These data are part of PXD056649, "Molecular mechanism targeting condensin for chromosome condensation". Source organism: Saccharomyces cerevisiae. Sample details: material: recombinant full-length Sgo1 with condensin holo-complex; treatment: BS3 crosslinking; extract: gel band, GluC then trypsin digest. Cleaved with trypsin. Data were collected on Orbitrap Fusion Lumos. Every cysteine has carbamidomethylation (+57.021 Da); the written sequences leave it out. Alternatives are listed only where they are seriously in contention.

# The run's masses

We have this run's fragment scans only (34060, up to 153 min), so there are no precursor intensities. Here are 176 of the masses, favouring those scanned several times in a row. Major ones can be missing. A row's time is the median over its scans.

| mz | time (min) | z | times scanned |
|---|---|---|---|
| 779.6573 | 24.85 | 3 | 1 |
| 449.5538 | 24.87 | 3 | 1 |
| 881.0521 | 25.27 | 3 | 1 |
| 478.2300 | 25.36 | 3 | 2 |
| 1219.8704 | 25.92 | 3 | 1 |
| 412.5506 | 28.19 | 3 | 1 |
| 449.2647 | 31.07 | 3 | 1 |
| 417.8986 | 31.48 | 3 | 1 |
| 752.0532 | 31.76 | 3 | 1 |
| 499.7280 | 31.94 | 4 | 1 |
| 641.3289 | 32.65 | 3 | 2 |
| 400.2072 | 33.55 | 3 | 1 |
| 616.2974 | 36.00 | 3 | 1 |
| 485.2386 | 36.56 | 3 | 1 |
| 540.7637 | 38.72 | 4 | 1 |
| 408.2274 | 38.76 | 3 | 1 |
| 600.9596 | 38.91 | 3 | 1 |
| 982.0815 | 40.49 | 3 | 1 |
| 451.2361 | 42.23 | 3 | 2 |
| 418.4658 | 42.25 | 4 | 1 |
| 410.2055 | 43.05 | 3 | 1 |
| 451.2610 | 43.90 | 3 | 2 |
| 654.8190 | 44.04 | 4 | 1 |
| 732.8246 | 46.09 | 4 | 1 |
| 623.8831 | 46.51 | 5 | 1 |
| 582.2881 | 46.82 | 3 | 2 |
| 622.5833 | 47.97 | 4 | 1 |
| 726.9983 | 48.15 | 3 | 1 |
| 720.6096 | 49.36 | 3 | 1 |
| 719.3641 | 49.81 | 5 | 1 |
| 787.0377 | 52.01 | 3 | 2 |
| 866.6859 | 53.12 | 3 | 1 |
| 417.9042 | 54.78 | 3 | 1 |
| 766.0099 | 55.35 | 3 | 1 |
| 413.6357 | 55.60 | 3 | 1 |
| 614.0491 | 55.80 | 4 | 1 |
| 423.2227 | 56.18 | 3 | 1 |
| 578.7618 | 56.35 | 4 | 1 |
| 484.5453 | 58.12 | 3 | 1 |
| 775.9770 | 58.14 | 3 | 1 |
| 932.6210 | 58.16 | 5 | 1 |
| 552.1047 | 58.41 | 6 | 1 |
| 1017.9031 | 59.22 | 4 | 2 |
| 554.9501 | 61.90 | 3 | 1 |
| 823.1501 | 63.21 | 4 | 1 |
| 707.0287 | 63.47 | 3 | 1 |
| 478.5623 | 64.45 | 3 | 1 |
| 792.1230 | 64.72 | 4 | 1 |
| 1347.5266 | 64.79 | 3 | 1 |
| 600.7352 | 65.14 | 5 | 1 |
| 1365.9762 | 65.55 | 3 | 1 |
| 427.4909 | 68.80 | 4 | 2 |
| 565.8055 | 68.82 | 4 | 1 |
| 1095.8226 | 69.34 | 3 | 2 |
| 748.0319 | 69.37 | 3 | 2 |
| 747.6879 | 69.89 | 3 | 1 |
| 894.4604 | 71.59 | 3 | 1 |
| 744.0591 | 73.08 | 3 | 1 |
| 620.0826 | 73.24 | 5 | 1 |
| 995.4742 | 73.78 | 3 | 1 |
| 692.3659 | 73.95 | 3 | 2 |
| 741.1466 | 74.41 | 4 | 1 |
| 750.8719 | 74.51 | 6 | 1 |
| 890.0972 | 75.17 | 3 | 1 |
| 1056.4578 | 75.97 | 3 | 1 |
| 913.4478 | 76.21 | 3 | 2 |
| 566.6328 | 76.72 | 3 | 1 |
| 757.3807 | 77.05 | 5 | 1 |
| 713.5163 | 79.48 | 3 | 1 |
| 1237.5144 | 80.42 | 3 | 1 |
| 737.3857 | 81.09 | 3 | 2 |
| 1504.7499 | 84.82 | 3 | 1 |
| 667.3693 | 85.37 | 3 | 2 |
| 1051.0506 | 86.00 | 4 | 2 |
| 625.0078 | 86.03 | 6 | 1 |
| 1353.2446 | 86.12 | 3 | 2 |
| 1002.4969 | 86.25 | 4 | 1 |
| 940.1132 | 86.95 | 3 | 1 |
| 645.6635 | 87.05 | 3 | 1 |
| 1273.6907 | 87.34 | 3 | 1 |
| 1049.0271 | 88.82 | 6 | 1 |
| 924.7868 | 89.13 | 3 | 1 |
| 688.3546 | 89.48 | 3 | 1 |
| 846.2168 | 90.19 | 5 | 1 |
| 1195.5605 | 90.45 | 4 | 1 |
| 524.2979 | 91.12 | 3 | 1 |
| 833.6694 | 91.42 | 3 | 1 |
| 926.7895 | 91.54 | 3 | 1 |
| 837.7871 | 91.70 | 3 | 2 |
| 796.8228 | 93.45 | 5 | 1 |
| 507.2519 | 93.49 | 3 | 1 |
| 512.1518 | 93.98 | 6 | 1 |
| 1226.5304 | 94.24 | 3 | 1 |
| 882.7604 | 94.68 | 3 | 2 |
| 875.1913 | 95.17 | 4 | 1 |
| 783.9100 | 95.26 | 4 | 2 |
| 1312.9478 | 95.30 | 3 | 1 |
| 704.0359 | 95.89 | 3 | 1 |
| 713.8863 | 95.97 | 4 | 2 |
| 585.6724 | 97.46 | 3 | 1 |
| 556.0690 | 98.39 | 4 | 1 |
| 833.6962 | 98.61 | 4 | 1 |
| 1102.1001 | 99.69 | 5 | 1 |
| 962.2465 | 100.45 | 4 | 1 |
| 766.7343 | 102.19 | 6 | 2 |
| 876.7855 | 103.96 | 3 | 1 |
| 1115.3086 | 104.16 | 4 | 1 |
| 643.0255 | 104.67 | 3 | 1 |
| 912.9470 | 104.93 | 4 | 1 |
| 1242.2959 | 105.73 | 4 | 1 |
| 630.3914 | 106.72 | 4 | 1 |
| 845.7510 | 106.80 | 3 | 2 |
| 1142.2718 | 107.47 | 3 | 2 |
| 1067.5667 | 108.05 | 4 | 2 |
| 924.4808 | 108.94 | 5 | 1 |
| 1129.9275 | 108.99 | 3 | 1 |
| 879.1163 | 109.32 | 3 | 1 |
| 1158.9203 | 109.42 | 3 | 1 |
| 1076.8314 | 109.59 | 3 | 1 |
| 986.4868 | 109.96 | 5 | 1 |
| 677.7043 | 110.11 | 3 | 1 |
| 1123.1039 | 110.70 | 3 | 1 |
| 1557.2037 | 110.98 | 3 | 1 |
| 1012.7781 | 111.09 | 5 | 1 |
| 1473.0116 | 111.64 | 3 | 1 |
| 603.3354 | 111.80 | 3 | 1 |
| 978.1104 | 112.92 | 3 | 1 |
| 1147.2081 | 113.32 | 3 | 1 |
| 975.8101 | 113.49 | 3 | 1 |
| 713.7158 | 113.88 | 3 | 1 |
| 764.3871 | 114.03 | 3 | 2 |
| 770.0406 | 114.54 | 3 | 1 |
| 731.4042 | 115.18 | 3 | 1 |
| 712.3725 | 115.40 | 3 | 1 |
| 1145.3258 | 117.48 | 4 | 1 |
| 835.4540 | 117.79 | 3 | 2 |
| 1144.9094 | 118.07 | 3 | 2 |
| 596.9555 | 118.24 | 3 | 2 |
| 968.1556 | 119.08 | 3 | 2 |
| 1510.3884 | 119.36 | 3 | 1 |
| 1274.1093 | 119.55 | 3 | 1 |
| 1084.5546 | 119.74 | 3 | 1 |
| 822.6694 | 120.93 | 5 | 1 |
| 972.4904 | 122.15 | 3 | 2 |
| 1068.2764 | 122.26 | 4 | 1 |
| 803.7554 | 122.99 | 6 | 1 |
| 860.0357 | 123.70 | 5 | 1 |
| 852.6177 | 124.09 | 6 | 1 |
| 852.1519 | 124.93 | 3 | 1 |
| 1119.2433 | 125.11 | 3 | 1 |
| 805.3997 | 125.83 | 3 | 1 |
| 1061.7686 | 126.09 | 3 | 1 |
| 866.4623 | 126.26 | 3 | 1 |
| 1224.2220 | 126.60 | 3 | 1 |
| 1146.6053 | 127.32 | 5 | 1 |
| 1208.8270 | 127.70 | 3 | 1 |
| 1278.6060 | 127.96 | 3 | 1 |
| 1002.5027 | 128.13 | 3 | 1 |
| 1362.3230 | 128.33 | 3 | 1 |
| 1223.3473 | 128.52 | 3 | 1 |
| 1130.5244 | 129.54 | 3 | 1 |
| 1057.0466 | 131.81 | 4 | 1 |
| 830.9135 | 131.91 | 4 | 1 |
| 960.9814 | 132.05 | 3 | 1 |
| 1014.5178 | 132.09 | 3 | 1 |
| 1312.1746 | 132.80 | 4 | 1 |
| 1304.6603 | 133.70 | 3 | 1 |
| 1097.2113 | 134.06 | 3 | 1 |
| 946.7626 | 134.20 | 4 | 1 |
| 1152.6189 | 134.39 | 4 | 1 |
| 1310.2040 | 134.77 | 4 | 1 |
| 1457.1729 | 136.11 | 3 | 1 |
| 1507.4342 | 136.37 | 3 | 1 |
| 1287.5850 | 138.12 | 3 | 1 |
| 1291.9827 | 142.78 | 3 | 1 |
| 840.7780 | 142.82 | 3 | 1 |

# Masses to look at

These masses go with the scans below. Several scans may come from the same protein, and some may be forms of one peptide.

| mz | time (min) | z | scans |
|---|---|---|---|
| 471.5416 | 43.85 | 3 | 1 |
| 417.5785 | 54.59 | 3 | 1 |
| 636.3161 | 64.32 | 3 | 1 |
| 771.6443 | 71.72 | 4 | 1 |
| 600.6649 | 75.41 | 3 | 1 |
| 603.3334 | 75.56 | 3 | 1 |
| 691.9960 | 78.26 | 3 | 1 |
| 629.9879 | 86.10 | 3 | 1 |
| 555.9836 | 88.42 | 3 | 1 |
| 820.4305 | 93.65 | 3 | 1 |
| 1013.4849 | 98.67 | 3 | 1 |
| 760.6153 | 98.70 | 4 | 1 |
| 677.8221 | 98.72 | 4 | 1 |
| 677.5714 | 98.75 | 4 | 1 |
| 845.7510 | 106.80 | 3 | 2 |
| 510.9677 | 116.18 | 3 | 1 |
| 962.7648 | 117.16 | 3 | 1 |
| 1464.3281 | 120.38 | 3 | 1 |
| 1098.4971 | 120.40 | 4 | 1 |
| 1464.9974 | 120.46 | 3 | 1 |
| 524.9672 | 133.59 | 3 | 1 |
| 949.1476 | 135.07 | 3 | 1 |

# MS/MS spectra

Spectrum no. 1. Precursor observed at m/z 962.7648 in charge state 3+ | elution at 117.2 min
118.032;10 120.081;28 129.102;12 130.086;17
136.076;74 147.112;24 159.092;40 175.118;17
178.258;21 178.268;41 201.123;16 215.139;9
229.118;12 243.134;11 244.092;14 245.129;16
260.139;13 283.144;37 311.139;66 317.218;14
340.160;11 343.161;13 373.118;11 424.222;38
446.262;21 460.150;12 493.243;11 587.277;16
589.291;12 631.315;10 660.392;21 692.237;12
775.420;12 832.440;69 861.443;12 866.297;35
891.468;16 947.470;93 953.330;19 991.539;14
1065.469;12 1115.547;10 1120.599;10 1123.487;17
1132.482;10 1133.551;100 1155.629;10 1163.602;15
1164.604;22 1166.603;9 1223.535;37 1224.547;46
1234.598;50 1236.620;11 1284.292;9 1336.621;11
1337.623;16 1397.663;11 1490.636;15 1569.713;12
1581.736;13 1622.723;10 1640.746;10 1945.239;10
Annotation: immonium F at 120.081; y1-H2O+ at 129.102; y1-NH3+ at 130.086; immonium Y at 136.076; y1+ at 147.112; immonium W at 159.092; int(LS) at 201.123; int(TL) at 215.139; int(LE) at 243.134; int(AGD) at 244.092; a2+ at 283.144; b2+ at 311.139; y3+ at 317.218; int(PDC) at 373.118; b3+ at 424.222; y4+ at 446.262; int(SPDC) at 460.150; y6+ at 660.392; y7+ at 775.420; y8+ at 832.440; y9+ at 947.470; b9-H2O+ at 1065.469; y10-H2O+ at 1115.547; y10+ at 1133.551; y22-NH3++ at 1223.535; y11+ at 1234.598; y12+ at 1397.663; y14+ at 1569.713; y15-H2O+ at 1622.723; y15+ at 1640.746
Sequence: FYLLSPDCSYAGDYTWDGDTLEAVK, 99%
Source protein: Myosin-3 (MYO3, P36006)

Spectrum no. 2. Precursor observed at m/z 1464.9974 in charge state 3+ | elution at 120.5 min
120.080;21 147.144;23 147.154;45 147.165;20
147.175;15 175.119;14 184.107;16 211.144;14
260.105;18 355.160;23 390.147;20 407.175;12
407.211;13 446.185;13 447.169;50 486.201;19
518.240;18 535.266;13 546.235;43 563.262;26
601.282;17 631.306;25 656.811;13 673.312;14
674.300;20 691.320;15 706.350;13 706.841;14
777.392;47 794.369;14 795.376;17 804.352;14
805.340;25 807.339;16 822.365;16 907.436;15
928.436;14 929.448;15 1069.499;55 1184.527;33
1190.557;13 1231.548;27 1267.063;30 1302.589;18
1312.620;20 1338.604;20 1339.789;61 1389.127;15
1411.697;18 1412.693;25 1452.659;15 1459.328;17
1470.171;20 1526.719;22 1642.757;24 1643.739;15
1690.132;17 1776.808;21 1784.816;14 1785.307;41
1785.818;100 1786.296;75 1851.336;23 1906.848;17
Annotation: immonium F at 120.080; y1+ at 175.119; b2+ at 260.105; int(PEQ) at 355.160; b3-NH3+ at 390.147; b3+ at 407.175; b4-H2O+ at 446.185; b4-NH3+ at 447.169; int(QMPE) at 486.201; a5+ at 535.266; b5-NH3+ at 546.235; b5+ at 563.262; int(PEQYI) at 631.306; y11++ at 656.811; b6-H2O+ at 673.312; b6-NH3+ at 674.300; b6+ at 691.320; y12++ at 706.350; y7+ at 777.392; a7+ at 794.369; a7+ isotope at 795.376; b7-H2O+ at 804.352; b7-NH3+ at 805.340; b7+ at 822.365; y16++ at 928.436; y9+ at 1069.499; y10+ at 1184.527; y11+ at 1312.620; y12+ at 1411.697; y12+ isotope at 1412.693; b12+ at 1452.659; y13+ at 1526.719; y32++ at 1784.816; y32++ isotope at 1785.307; y32++ 2nd isotope at 1785.818
Sequence: QMFGVQMPEQYIYTAAAGCTTADTIDDVKDYEGTLEAMR selected as M+3, 90%
Source protein: Myosin-3 (MYO3, P36006)

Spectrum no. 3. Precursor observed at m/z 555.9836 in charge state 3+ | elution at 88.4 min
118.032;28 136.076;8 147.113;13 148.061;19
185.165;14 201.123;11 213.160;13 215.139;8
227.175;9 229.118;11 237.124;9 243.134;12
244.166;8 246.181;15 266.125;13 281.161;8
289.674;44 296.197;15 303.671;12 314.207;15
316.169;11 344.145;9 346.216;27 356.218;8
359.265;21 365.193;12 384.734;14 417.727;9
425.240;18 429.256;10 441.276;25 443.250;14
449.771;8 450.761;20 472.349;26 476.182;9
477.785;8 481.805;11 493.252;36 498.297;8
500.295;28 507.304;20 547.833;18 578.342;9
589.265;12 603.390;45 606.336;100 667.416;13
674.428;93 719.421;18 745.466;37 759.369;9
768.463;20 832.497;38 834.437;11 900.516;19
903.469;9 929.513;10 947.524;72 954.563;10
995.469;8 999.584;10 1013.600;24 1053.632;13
Annotation: y1+ at 147.113; int(LV-CO) at 185.165; int(ID-CO) at 201.123; int(LV) at 213.160; int(LI) at 227.175; int(ID) at 229.118; y2+ at 246.181; int(QH) at 266.125; b5++ at 303.671; int(AMI) at 316.169; y3+ at 359.265; b3+ at 365.193; b7++ at 417.727; int(AMIL) at 429.256; y4+ at 472.349; b4+ at 493.252; y11-H2O++ at 578.342; y5+ at 603.390; b5+ at 606.336; y6+ at 674.428; b6+ at 719.421; y7+ at 745.466; y8+ at 832.497; b8-H2O+ at 903.469; y9-H2O+ at 929.513; y9+ at 947.524
Sequence: VQHQLIDSAAMILVK, 99%
Source protein: 3-isopropylmalate dehydrogenase (LEU2, P04173)

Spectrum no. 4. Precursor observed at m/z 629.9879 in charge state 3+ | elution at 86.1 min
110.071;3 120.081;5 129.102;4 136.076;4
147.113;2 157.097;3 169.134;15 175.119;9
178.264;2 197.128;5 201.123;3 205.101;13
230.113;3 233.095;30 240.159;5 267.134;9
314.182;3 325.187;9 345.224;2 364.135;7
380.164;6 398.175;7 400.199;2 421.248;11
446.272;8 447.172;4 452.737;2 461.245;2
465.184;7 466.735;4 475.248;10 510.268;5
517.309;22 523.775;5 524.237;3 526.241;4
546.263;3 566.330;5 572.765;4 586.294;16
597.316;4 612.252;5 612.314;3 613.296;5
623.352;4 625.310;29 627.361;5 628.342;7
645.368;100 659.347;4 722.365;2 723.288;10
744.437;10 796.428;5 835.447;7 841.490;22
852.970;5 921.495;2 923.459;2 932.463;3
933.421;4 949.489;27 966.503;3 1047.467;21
Annotation: immonium H at 110.071; immonium Y at 136.076; int(VP-CO) at 169.134; y1+ at 175.119; int(VP) at 197.128; y6-H2O++ at 314.182; int(PLN) at 325.187; y3+ at 345.224; int(VYH) at 400.199; y8++ at 421.248; y4+ at 446.272; b9-H3PO4++ at 475.248; y5+ at 517.309; b10-H3PO4++ at 523.775; b9++ at 524.237; b5-H3PO4+ at 526.241; b10++ at 572.765; b11-H2O++ at 613.296; b6-H3PO4+ at 625.310; y6-H2O+ at 627.361; y6-NH3+ at 628.342; y6+ at 645.368; b7-H3PO4+ at 722.365; b6+ at 723.288; y7+ at 744.437; b8-H3PO4+ at 835.447; y8+ at 841.490; b8+ at 933.421; b9-H3PO4+ at 949.489; b9+ at 1047.467
Sequence: GS(+79.97)VYHVPLNPVQATAVR, 90%
Source protein: Myosin-3 (MYO3, P36006)

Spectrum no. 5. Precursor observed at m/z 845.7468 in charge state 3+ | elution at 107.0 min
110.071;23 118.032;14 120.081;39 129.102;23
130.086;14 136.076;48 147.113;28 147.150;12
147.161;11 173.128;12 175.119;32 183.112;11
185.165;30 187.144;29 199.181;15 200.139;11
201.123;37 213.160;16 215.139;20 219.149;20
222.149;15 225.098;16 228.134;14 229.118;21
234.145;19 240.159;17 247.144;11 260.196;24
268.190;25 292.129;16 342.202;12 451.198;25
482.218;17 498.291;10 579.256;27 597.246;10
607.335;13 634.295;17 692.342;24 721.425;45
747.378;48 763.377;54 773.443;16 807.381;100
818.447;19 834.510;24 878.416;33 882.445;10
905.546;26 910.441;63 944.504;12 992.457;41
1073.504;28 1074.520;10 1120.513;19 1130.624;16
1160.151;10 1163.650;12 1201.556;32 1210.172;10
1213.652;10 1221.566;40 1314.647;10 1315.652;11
Annotation: immonium H at 110.071; immonium F at 120.081; immonium Y at 136.076; y1+ at 175.119; int(IT-CO) at 187.144; int(VE-CO) at 201.123; int(IT) at 215.139; int(VE) at 229.118; int(YQ) at 292.129; int(VEL) at 342.202; y3+ at 482.218; y4+ at 597.246; b6+ at 634.295; b7+ at 747.378; b13-H2O++ at 763.377; y6+ at 807.381; y7+ at 878.416; a8+ at 882.445; b8+ at 910.441; y8+ at 992.457; b9+ at 1073.504; y9+ at 1120.513; b10+ at 1201.556; y10+ at 1221.566; b11+ at 1314.647; b11+ isotope at 1315.652
Sequence: HGNPVELYYQITQNAPLDCFR, 90%
Source protein: E3 ubiquitin-protein ligase RMD5 (RMD5, Q12508)

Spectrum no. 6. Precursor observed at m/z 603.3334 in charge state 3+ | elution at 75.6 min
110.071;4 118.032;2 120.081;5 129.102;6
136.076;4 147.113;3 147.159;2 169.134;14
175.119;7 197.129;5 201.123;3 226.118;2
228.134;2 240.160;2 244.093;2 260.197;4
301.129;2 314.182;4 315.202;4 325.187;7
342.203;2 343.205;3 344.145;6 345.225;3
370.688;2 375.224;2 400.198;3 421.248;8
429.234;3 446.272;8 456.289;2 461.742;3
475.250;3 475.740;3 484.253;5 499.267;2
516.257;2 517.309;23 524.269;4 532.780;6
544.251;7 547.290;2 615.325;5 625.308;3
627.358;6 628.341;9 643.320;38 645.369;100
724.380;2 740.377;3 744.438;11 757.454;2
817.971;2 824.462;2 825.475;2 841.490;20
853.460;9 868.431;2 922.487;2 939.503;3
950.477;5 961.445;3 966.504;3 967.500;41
Compared with scan 4, this peptide measures about 79.96 Da lighter. The peaks in common include scan 4's y1+, y3+, y4+, y5+, y6+, y7+, y8+ and y8++. Shifted by that mass, divided by the ion's charge: that scan's b6+ to 643.320, b8+ to 853.460, b9+ to 967.500, b9++ to 484.253, b10++ to 532.780.
Annotation: immonium H at 110.071; immonium Y at 136.076; int(VP-CO) at 169.134; y1+ at 175.119; int(VP) at 197.129; b3-H2O+ at 226.118; int(LN) at 228.134; int(YH) at 301.129; y6-H2O++ at 314.182; int(PLN) at 325.187; y3+ at 345.225; b7++ at 370.688; int(VYH) at 400.198; y8++ at 421.248; y4+ at 446.272; b9-H2O++ at 475.250; b9-NH3++ at 475.740; b9++ at 484.253; int(VYHV) at 499.267; a5+ at 516.257; y5+ at 517.309; b10-NH3++ at 524.269; b10++ at 532.780; b5+ at 544.251; a6+ at 615.325; b6-H2O+ at 625.308; y6-H2O+ at 627.358; y6-NH3+ at 628.341; b6+ at 643.320; y6+ at 645.369; b7+ at 740.377; y7+ at 744.438; y8-NH3+ at 824.462; y8+ at 841.490; b8+ at 853.460; a9+ at 939.503; b9-NH3+ at 950.477; b9+ at 967.500
Sequence: GSVYHVPLNPVQATAVR, 99%
Source protein: Myosin-3 (MYO3, P36006)

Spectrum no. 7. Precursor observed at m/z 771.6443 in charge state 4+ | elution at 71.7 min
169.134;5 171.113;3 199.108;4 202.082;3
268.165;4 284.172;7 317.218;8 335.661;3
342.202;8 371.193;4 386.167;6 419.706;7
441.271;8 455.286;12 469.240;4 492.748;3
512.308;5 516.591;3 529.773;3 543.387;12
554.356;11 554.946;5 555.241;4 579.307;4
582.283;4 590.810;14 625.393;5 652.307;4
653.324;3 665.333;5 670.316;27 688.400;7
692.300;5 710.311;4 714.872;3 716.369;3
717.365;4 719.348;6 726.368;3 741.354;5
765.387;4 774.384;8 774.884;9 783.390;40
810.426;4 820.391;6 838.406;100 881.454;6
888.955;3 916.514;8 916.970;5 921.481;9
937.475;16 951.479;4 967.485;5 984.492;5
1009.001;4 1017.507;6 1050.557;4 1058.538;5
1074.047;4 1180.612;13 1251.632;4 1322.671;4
Annotation: a2+ at 171.113; b2+ at 199.108; int(SN) at 202.082; int(APV) at 268.165; y2+ at 284.172; y6++ at 335.661; b4+ at 371.193; int(PSSN) at 386.167; y8++ at 419.706; y9++ at 469.240; b10++ at 492.748; int(PAPSSD) at 555.241; b6+ at 582.283; b12++ at 590.810; y6-H2O+ at 652.307; y13-NH3++ at 653.324; y6+ at 670.316; b15-H2O++ at 717.365; b7+ at 719.348; b15++ at 726.368; y7+ at 741.354; b16-H2O++ at 774.384; b16-H2O++ isotope at 774.884; b16++ at 783.390; y8-H2O+ at 820.391; y8+ at 838.406; b18++ at 881.454; b19++ at 916.970; y9+ at 937.475; b20-H2O++ at 951.479; b10+ at 984.492; b21-NH3++ at 1009.001; b21++ at 1017.507; y10+ at 1050.557; b22++ at 1074.047; b12+ at 1180.612; y12+ at 1251.632; y13+ at 1322.671
Sequence: PTTAPNHPPAPVPSSNPVASNLVPAPSSDHK, 99%
Source protein: Transcriptional activator/repressor MOT3 (MOT3, P54785)

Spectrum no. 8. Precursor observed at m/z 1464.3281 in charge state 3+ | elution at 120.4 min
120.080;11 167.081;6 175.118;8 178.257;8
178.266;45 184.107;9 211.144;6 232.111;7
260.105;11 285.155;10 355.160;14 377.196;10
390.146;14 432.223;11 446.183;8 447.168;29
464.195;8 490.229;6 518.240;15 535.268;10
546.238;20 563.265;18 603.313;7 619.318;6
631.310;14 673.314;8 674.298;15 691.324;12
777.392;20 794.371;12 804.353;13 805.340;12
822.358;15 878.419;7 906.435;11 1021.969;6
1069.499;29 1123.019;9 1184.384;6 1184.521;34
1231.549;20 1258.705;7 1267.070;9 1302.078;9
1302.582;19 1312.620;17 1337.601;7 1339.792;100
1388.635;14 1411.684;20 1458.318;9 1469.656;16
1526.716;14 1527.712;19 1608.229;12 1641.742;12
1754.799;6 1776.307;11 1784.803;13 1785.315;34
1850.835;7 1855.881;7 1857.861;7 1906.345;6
Annotation: immonium F at 120.080; y1+ at 175.118; a2+ at 232.111; b2+ at 260.105; int(GVQ) at 285.155; int(PEQ) at 355.160; y3+ at 377.196; b3-NH3+ at 390.146; int(FGVQ) at 432.223; b4-H2O+ at 446.183; b4-NH3+ at 447.168; b4+ at 464.195; a5+ at 535.268; b5-NH3+ at 546.238; b5+ at 563.265; y5+ at 619.318; int(PEQYI) at 631.310; b6-H2O+ at 673.314; b6-NH3+ at 674.298; b6+ at 691.324; y7+ at 777.392; a7+ at 794.371; b7-H2O+ at 804.353; b7-NH3+ at 805.340; b7+ at 822.358; y8+ at 906.435; y9+ at 1069.499; y10+ at 1184.521; y24++ at 1302.078; y24++ isotope at 1302.582; y11+ at 1312.620; y25++ at 1337.601; y12+ at 1411.684; prec-NH3+++ at 1458.318; y27++ at 1469.656; y13+ at 1526.716; y13+ isotope at 1527.712; y14+ at 1641.742; y32-NH3++ at 1776.307; y32++ at 1784.803; y32++ isotope at 1785.315; y16+ at 1855.881
Sequence: QMFGVQMPEQYIYTAAAGCTTADTIDDVKDYEGTLEAMR selected as M+1, 98%
Source protein: Myosin-3 (MYO3, P36006)

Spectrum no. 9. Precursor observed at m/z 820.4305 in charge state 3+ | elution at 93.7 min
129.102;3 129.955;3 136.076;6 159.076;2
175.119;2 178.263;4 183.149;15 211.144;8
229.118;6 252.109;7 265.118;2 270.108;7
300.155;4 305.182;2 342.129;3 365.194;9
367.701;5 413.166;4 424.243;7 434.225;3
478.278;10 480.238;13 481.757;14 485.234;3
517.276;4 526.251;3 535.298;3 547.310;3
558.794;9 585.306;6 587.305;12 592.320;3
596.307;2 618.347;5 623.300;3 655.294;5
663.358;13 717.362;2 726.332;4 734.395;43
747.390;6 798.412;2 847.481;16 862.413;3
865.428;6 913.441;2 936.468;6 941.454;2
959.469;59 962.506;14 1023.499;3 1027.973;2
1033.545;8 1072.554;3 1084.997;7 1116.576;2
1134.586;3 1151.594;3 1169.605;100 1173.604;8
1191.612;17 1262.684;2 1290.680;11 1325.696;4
Annotation: y1-H2O+ at 129.102; int(TG) at 159.076; int(PL-CO) at 183.149; int(PL) at 211.144; int(ID) at 229.118; b2+ at 252.109; int(AID) at 300.155; y3+ at 305.182; int(PDE) at 342.129; b3+ at 365.194; b8++ at 367.701; int(PDEA) at 413.166; b9++ at 424.243; y4+ at 434.225; b4+ at 478.278; y9++ at 480.238; b10++ at 481.757; b11++ at 517.276; int(PDEAL) at 526.251; b5+ at 535.298; y5+ at 547.310; b12-H2O++ at 558.794; y11++ at 585.306; b13-H2O++ at 587.305; b6+ at 592.320; b13++ at 596.307; y6+ at 618.347; int(PLPDEA) at 623.300; int(PDEALE) at 655.294; b7+ at 663.358; b8-NH3+ at 717.362; b8+ at 734.395; y7+ at 747.390; b9+ at 847.481; y8+ at 862.413; y9-H2O+ at 941.454; y9+ at 959.469; b10+ at 962.506; b11+ at 1033.545; y10+ at 1072.554; b12-H2O+ at 1116.576; b12+ at 1134.586; y11-H2O+ at 1151.594; y11+ at 1169.605; b13-H2O+ at 1173.604; b13+ at 1191.612; a14+ at 1262.684; b14+ at 1290.680; y13+ at 1325.696
Sequence: NHLIGGAAIDATGVPLPDEALEASK, 99%
Source protein: 3-isopropylmalate dehydrogenase (LEU2, P04173)

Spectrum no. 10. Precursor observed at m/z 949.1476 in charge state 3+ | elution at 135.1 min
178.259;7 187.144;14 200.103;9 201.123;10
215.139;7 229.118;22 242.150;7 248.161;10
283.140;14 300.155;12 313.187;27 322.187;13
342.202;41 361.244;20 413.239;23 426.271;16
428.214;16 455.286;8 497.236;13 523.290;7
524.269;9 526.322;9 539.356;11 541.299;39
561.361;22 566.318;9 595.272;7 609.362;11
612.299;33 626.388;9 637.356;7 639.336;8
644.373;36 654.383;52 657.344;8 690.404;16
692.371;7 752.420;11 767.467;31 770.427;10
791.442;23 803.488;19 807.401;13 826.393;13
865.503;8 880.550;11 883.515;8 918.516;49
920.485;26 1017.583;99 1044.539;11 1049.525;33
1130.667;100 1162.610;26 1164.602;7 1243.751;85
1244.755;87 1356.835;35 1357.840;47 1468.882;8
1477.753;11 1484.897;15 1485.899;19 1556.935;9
Annotation: b6-NH3+ at 595.272; b6+ at 612.299; y6+ at 644.373; y7+ at 791.442; y8+ at 920.485; y9+ at 1049.525; y10+ at 1162.610; y13+ at 1477.753
Sequence: (+42.01)-SSPANLFPGLNDITDVLEEFPLATSR, 90%
Source protein: Transcriptional regulatory protein PHO23 (PHO23, P50947)

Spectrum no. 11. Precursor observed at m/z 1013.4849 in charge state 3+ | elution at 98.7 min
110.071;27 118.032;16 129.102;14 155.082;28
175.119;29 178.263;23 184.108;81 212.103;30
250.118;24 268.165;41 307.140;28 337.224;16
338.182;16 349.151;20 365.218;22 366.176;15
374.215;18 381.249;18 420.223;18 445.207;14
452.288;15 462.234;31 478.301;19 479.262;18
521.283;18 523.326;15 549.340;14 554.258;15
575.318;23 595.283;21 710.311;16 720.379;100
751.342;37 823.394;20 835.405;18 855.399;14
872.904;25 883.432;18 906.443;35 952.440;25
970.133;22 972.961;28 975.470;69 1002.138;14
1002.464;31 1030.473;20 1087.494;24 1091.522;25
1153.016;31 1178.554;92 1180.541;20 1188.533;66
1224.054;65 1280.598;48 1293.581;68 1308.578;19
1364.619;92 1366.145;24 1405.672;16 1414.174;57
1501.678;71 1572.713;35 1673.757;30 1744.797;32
Annotation: immonium H at 110.071; int(PG) at 155.082; y1+ at 175.119; a2+ at 184.108; b2+ at 212.103; int(PGI) at 268.165; a4+ at 338.182; b4-NH3+ at 349.151; int(PPGI) at 365.218; b4+ at 366.176; y3+ at 374.215; int(PGIL) at 381.249; y8-NH3++ at 445.207; int(PGILA) at 452.288; b5-NH3+ at 462.234; int(PPGIL) at 478.301; b5+ at 479.262; y4+ at 521.283; int(PGILAA) at 523.326; int(PPGILA) at 549.340; b6-NH3+ at 575.318; y6+ at 720.379; y14++ at 751.342; y7+ at 835.405; y17++ at 872.904; y8+ at 906.443; y19++ at 972.961; y29+++ at 975.470; y20++ at 1030.473; y21++ at 1087.494; y10+ at 1091.522; y22++ at 1153.016; y11+ at 1178.554; y23++ at 1188.533; y25++ at 1280.598; y12+ at 1293.581; y13+ at 1364.619; y28-NH3++ at 1405.672; y28++ at 1414.174; y14+ at 1501.678; y15+ at 1572.713; y16+ at 1673.757; y17+ at 1744.797
Sequence: NPPGILAAMNDSIATAHADSNAADQAFAQR, 99%
Source protein: Myosin-3 (MYO3, P36006)

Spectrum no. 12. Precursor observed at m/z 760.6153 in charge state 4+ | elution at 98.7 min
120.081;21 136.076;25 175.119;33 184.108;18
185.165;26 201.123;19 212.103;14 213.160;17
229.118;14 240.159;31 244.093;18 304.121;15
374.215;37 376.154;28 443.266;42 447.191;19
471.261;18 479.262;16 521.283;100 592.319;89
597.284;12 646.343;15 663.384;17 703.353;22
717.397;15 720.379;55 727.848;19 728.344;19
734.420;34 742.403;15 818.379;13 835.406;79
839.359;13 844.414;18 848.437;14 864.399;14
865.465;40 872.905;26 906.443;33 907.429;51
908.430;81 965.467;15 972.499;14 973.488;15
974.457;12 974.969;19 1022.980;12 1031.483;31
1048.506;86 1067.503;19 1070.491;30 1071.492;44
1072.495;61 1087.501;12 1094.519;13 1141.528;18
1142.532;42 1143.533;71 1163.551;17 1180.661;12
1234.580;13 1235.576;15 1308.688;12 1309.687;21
Annotation: immonium F at 120.081; y1+ at 175.119; a2+ at 184.108; int(SI) at 201.123; b2+ at 212.103; int(DQ) at 244.093; y3+ at 374.215; b5+ at 479.262; y4+ at 521.283; y5+ at 592.319; b7+ at 663.384; y6-NH3+ at 703.353; b8-NH3+ at 717.397; y6+ at 720.379; b8+ at 734.420; y7-NH3+ at 818.379; y7+ at 835.406; b9-NH3+ at 848.437; y17-NH3++ at 864.399; b9+ at 865.465; y17++ at 872.905; y8+ at 906.443; b20-H2O++ at 965.467; b20++ at 974.457; b21-NH3++ at 1022.980; b21++ at 1031.483; y21++ at 1087.501; b12-H2O+ at 1163.551
Sequence: NPPGILAAMNDSIATAHADSNAADQAFAQR selected as M+1, 99%
Source protein: Myosin-3 (MYO3, P36006)

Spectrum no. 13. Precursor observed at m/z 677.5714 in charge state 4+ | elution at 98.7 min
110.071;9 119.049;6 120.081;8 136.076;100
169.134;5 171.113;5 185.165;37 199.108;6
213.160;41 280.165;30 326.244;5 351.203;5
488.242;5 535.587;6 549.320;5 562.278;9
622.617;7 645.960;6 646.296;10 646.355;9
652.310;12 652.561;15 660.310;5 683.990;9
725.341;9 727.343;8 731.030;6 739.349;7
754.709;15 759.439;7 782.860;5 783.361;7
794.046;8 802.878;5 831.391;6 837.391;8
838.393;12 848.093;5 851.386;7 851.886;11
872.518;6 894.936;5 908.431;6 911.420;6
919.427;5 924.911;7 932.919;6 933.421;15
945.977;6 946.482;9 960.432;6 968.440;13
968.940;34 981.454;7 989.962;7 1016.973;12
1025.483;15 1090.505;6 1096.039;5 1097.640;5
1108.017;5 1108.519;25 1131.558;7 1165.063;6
Annotation: immonium F at 120.081; immonium Y at 136.076; a2+ at 171.113; b2+ at 199.108; y12+++ at 535.587; y5+ at 562.278; y21++++ at 652.310; y21++++ isotope at 652.561; y6+ at 725.341; y17+++ at 727.343; y19+++ at 794.046; y12++ at 802.878; y13-H2O++ at 851.386; y13-NH3++ at 851.886; y7+ at 911.420; y14++ at 924.911; y15++ at 981.454; y16++ at 1016.973; y17++ at 1090.505
Sequence: TPESLFALEDMRDKYWYNMAAR, 90%
Source protein: Myosin-3 (MYO3, P36006)

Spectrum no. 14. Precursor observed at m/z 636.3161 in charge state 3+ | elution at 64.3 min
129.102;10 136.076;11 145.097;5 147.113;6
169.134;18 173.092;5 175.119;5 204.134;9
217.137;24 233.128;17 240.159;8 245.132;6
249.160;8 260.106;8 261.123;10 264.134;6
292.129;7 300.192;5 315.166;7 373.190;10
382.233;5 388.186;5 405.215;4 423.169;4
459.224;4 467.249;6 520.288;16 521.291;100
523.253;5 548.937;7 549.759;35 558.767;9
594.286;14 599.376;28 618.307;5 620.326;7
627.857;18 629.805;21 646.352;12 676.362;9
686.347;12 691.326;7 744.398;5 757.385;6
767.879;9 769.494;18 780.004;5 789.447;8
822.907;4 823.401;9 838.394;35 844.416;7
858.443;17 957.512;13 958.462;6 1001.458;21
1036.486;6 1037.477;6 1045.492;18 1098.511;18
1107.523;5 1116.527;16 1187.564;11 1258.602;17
Annotation: y1-H2O+ at 129.102; immonium Y at 136.076; y1+ at 147.113; y2+ at 204.134; a2+ at 217.137; b2+ at 245.132; y3-NH3+ at 300.192; b3+ at 373.190; int(QYI) at 405.215; int(MQY) at 423.169; y10++ at 523.253; y11-H2O++ at 549.759; y11++ at 558.767; y12++ at 594.286; y6+ at 620.326; y13++ at 629.805; y14++ at 686.347; y7+ at 757.385; y15++ at 767.879; y16-H2O++ at 822.907; y16-NH3++ at 823.401; y8+ at 844.416; y9+ at 958.462; y10+ at 1045.492; y11-H2O+ at 1098.511; y11+ at 1116.527; y12+ at 1187.564; y13+ at 1258.602
Sequence: IMQYIAAASNSHSESIGK, 99%
Source protein: Myosin-3 (MYO3, P36006)

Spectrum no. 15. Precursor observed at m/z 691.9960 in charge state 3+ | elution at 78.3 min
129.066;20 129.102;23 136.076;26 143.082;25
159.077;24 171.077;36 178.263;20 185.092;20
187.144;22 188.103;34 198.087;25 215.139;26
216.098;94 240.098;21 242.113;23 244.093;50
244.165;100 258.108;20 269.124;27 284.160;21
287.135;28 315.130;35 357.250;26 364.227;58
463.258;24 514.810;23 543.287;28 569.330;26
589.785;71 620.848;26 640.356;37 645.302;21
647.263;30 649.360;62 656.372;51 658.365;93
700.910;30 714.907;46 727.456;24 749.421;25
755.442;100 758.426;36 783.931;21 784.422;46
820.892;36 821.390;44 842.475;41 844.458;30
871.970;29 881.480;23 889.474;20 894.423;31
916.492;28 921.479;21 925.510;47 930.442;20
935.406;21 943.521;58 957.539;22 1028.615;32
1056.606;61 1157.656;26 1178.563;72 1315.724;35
Annotation: y1-H2O+ at 129.102; immonium Y at 136.076; a2+ at 188.103; b2-H2O+ at 198.087; b2+ at 216.098; y2+ at 244.165; b3-H2O+ at 269.124; b3+ at 287.135; y3+ at 357.250; y5+ at 569.330; y11++ at 589.785; y12-H2O++ at 645.302; y8+ at 784.422; y15++ at 820.892; y15++ isotope at 821.390; y16++ at 894.423; y9+ at 921.479; y11+ at 1178.563
Sequence: NTAFGLYEPCHGSAPDLPK, 99%
Source protein: 3-isopropylmalate dehydrogenase (LEU2, P04173)

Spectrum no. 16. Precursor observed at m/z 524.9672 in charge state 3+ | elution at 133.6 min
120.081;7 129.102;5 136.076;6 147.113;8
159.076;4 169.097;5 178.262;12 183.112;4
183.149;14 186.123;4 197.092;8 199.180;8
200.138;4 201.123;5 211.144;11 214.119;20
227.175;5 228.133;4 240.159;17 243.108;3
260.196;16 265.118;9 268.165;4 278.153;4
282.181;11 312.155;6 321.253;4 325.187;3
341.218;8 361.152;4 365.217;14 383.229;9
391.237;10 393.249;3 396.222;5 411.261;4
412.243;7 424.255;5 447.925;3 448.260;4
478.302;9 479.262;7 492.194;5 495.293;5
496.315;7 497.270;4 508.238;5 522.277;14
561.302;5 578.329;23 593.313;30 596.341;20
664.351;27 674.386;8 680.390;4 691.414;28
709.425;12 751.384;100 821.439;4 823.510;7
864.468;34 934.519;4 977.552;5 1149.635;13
Annotation: y1-H2O+ at 129.102; y1+ at 147.113; int(SA) at 159.076; int(LS-H2O) at 183.112; int(PI-CO) at 183.149; a2+ at 186.123; b2-NH3+ at 197.092; int(IL-CO) at 199.180; int(LS) at 201.123; int(PI) at 211.144; b2+ at 214.119; int(IL) at 227.175; y2+ at 260.196; int(PIA) at 282.181; int(NPI) at 325.187; int(SAAM) at 361.152; int(PIAT) at 383.229; y3+ at 391.237; int(NPIA) at 396.222; b4+ at 424.255; b5+ at 495.293; int(PIATI) at 496.315; y4+ at 522.277; b6-H2O+ at 578.329; y5+ at 593.313; b6+ at 596.341; y6+ at 664.351; y13++ at 680.390; b7-H2O+ at 691.414; b7+ at 709.425; y7+ at 751.384; y8+ at 864.468; y9+ at 977.552; y11+ at 1149.635
Sequence: VNPIATILSAAMMLK, 99%
Source protein: 3-isopropylmalate dehydrogenase (LEU2, P04173)

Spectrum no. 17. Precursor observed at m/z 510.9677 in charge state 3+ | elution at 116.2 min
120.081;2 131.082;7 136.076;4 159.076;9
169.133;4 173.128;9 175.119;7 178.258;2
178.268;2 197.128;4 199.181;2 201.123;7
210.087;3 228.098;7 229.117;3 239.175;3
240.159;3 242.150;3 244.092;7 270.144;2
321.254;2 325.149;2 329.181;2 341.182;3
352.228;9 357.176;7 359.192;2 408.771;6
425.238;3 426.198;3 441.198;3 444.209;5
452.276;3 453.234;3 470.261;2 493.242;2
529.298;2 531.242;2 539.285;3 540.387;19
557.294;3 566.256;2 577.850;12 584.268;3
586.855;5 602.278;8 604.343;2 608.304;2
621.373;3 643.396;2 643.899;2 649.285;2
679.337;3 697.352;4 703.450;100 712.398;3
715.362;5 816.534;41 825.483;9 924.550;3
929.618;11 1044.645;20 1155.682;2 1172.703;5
Annotation: a2+ at 131.082; b2+ at 159.076; int(AGD) at 244.092; int(AGDI) at 357.176; y7++ at 408.771; b5-H2O+ at 426.198; b5+ at 444.209; b6+ at 531.242; b7-H2O+ at 584.268; b7+ at 602.278; b8-H2O+ at 697.352; b8+ at 715.362; y7+ at 816.534; y8+ at 929.618
Sequence: SAGDISAINIKSVKK, 75%; alternatively SAGDISAIINKSVKK, 15%
The order of two neighbouring residues is in doubt.
Source protein: Ribosome assembly protein 3 (RSA3, Q05942), if the peptide is right

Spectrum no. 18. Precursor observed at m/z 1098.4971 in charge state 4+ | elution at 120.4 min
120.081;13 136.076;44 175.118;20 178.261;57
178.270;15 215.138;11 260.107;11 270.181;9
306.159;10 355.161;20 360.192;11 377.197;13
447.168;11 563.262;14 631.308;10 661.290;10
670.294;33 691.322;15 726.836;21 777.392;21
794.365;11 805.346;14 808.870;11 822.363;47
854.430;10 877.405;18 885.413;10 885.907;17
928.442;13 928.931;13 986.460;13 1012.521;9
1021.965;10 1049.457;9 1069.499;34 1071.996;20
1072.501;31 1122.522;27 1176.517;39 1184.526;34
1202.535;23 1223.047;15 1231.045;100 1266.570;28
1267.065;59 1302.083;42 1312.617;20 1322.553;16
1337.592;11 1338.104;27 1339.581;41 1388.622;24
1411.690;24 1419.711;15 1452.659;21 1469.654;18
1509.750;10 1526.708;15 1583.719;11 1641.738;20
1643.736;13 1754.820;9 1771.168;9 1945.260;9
Annotation: immonium F at 120.081; immonium Y at 136.076; y1+ at 175.118; int(TI) at 215.138; b2+ at 260.107; y2+ at 306.159; int(PEQ) at 355.161; y3+ at 377.197; b4-NH3+ at 447.168; b5+ at 563.262; int(PEQYI) at 631.308; b6+ at 691.322; y7+ at 777.392; a7+ at 794.365; b7-NH3+ at 805.346; b7+ at 822.363; y16++ at 928.442; y9+ at 1069.499; y19++ at 1071.996; y19++ isotope at 1072.501; y20++ at 1122.522; b10+ at 1176.517; y10+ at 1184.526; y21++ at 1202.535; y22++ at 1231.045; y23++ at 1266.570; y23++ isotope at 1267.065; y24++ at 1302.083; y11+ at 1312.617; b11-NH3+ at 1322.553; y25++ at 1337.592; y25++ isotope at 1338.104; b11+ at 1339.581; y12+ at 1411.690; b12+ at 1452.659; y27++ at 1469.654; y13+ at 1526.708; y14+ at 1641.738; y15+ at 1754.820
Sequence: QMFGVQMPEQYIYTAAAGCTTADTIDDVKDYEGTLEAMR selected as M+1, 98%
Source protein: Myosin-3 (MYO3, P36006)

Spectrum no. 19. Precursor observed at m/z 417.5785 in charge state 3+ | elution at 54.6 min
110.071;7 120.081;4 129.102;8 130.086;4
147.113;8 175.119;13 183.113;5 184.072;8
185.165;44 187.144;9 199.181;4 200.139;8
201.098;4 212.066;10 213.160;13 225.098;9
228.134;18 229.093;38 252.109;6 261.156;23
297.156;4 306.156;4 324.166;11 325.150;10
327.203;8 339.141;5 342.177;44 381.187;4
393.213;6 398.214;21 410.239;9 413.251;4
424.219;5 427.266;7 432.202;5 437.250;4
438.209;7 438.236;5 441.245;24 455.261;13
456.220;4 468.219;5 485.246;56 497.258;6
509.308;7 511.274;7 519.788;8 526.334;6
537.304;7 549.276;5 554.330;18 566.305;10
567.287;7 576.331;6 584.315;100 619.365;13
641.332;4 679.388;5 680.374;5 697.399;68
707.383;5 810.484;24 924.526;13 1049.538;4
Annotation: immonium H at 110.071; y1-H2O+ at 129.102; y1-NH3+ at 130.086; y1+ at 147.113; a2+ at 185.165; int(LN-CO) at 200.139; int(NN-CO) at 201.098; b2+ at 213.160; int(SH) at 225.098; int(LN) at 228.134; int(NN) at 229.093; int(HN) at 252.109; y2+ at 261.156; int(VSH-H2O) at 306.156; int(VSH) at 324.166; b3+ at 327.203; int(SHN) at 339.141; int(LNN) at 342.177; y3-NH3+ at 381.187; y3+ at 398.214; a4+ at 413.251; b4-NH3+ at 424.219; int(IVSH) at 437.250; int(VSHN) at 438.209; b4+ at 441.245; int(LNNL) at 455.261; y4-NH3+ at 468.219; y4+ at 485.246; y9-NH3++ at 511.274; y9++ at 519.788; a5+ at 526.334; b5-NH3+ at 537.304; b5+ at 554.330; y5-H2O+ at 566.305; y5-NH3+ at 567.287; y10++ at 576.331; y5+ at 584.315; y6-H2O+ at 679.388; y6-NH3+ at 680.374; y6+ at 697.399; y7+ at 810.484; y8+ at 924.526
Sequence: VLNNLIVSHNK, 99%
Source protein: Transcriptional activator/repressor MOT3 (MOT3, P54785)

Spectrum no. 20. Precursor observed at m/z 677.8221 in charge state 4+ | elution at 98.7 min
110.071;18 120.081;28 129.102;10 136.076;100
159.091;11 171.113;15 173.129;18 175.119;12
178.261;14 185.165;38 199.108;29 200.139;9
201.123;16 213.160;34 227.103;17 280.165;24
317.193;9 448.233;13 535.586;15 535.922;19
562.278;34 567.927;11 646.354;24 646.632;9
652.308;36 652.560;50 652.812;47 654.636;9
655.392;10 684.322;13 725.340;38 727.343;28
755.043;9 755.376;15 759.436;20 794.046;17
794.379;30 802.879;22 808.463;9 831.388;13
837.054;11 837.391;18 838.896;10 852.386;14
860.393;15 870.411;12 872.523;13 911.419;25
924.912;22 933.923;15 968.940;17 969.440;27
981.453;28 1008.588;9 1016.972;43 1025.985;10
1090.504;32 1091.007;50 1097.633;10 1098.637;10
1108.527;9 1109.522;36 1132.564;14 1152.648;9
Annotation: immonium F at 120.081; immonium Y at 136.076; immonium W at 159.091; a2+ at 171.113; int(SL-CO) at 173.129; y1+ at 175.119; b2+ at 199.108; int(SL) at 201.123; int(PE) at 227.103; y3+ at 317.193; y4+ at 448.233; y12+++ at 535.586; y12+++ isotope at 535.922; y5+ at 562.278; y21++++ at 652.308; y21++++ isotope at 652.560; y21++++ 2nd isotope at 652.812; y15+++ at 654.636; y6+ at 725.340; y17+++ at 727.343; y19+++ at 794.046; y19+++ isotope at 794.379; y12++ at 802.879; y20+++ at 837.054; y20+++ isotope at 837.391; y13++ at 860.393; y7+ at 911.419; y14++ at 924.912; y15++ at 981.453; y16++ at 1016.972; y17++ at 1090.504; y17++ isotope at 1091.007
Sequence: TPESLFALEDMRDKYWYNMAAR selected as M+1, 99%
Source protein: Myosin-3 (MYO3, P36006)

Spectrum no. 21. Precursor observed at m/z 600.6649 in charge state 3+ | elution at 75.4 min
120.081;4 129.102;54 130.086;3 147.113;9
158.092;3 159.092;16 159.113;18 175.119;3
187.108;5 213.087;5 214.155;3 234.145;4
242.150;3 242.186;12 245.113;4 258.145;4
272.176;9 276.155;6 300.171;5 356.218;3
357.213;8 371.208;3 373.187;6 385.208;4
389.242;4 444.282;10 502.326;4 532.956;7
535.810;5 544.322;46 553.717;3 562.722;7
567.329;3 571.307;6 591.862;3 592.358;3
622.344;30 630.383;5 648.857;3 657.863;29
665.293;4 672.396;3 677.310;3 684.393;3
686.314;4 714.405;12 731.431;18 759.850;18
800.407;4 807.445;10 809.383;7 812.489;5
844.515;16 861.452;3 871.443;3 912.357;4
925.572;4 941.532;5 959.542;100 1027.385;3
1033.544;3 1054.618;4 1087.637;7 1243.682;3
Annotation: y1-H2O+ at 129.102; y1-NH3+ at 130.086; y1+ at 147.113; immonium W at 159.092; a2+ at 159.113; b2+ at 187.108; y2+ at 234.145; int(WLA) at 371.208; b3+ at 373.187; y4+ at 444.282; y11++ at 622.344; y12-H2O++ at 648.857; y12++ at 657.863; y6+ at 672.396; y13++ at 714.405; y14++ at 807.445; y9+ at 1033.544; y11+ at 1243.682
Sequence: SVWLAPLSHHVEPLSK, 99%
Source protein: DNA mismatch repair protein MSH2 (MSH2, P25847)

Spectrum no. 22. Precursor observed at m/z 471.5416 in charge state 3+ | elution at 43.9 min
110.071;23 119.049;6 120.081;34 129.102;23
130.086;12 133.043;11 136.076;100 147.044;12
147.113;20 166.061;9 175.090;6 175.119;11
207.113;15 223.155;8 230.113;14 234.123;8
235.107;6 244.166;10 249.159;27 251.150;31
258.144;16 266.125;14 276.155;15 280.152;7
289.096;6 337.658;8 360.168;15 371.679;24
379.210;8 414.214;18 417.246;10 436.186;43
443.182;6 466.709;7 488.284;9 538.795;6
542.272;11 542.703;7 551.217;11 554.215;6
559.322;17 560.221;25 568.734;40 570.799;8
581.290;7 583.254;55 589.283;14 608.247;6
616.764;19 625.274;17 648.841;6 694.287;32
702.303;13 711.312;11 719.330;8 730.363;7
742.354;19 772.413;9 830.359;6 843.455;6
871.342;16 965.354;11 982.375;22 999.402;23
Annotation: immonium H at 110.071; immonium F at 120.081; y1-H2O+ at 129.102; y1-NH3+ at 130.086; immonium C(cam) at 133.043; immonium Y at 136.076; y1+ at 147.113; int(IH-CO) at 223.155; a2+ at 249.159; int(IH) at 251.150; y2-H2O+ at 258.144; int(HQ) at 266.125; y2+ at 276.155; int(QC) at 289.096; int(IHQ) at 379.210; b3+ at 414.214; y3+ at 436.186; b4+ at 542.272; int(HQCQ) at 554.215; y8++ at 568.734; y4+ at 583.254; y9-NH3++ at 616.764; y9++ at 625.274; y5-NH3+ at 694.287; b5+ at 702.303; y5+ at 711.312; b6+ at 830.359; y6+ at 871.342; y7-NH3+ at 982.375; y7+ at 999.402
Sequence: YIHQCQFCEK, 99%
Source protein: Transcriptional activator/repressor MOT3 (MOT3, P54785)

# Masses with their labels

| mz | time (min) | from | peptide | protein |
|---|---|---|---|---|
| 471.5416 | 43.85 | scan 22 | YIHQCQFCEK | MOT3 |
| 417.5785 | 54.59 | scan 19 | VLNNLIVSHNK | MOT3 |
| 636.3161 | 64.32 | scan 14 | IMQYIAAASNSHSESIGK | MYO3 |
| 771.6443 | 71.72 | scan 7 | PTTAPNHPPAPVPSSNPVASNLVPAPSSDHK | MOT3 |
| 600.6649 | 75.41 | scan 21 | SVWLAPLSHHVEPLSK | MSH2 |
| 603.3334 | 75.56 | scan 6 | GSVYHVPLNPVQATAVR | MYO3 |
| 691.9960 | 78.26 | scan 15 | NTAFGLYEPCHGSAPDLPK | LEU2 |
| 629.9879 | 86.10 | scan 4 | GS(+79.97)VYHVPLNPVQATAVR | MYO3 |
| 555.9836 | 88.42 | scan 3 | VQHQLIDSAAMILVK | LEU2 |
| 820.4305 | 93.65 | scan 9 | NHLIGGAAIDATGVPLPDEALEASK | LEU2 |
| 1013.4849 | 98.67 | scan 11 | NPPGILAAMNDSIATAHADSNAADQAFAQR | MYO3 |
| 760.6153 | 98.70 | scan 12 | NPPGILAAMNDSIATAHADSNAADQAFAQR selected as M+1 | MYO3 |
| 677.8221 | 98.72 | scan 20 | TPESLFALEDMRDKYWYNMAAR selected as M+1 | MYO3 |
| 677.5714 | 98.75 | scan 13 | TPESLFALEDMRDKYWYNMAAR | MYO3 |
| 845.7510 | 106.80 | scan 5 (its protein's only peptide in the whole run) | HGNPVELYYQITQNAPLDCFR | RMD5 (rests on one peptide) |
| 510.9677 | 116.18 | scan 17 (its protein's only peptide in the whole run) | SAGDISAINIKSVKK (uncertain) | RSA3, if the peptide is right (rests on one peptide) |
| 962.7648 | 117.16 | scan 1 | FYLLSPDCSYAGDYTWDGDTLEAVK | MYO3 |
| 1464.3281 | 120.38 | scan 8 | QMFGVQMPEQYIYTAAAGCTTADTIDDVKDYEGTLEAMR selected as M+1 | MYO3 |
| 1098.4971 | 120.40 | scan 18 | QMFGVQMPEQYIYTAAAGCTTADTIDDVKDYEGTLEAMR selected as M+1 | MYO3 |
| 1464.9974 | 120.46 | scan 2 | QMFGVQMPEQYIYTAAAGCTTADTIDDVKDYEGTLEAMR selected as M+3 | MYO3 |
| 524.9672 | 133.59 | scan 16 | VNPIATILSAAMMLK | LEU2 |
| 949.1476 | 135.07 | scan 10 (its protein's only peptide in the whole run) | (+42.01)-SSPANLFPGLNDITDVLEEFPLATSR | PHO23 (rests on one peptide) |

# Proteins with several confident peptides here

- Scans 1, 2, 4, 6, 8, 11, 12, 13, 14, 18 and 20: 6 peptides of Myosin-3 (MYO3, P36006). These scans cover residues 142-159, 243-281, 356-372, 475-504, 655-679 and 703-724 of its 1272 residues.
- Scans 3, 9, 15 and 16: 4 peptides of 3-isopropylmalate dehydrogenase (LEU2, P04173). These scans cover residues 43-67, 219-233, 278-296 and 299-313 of its 364 residues.
- Scans 7, 19 and 22: 3 peptides of Transcriptional activator/repressor MOT3 (MOT3, P54785). These scans cover residues 313-353 and 480-490 of its 490 residues.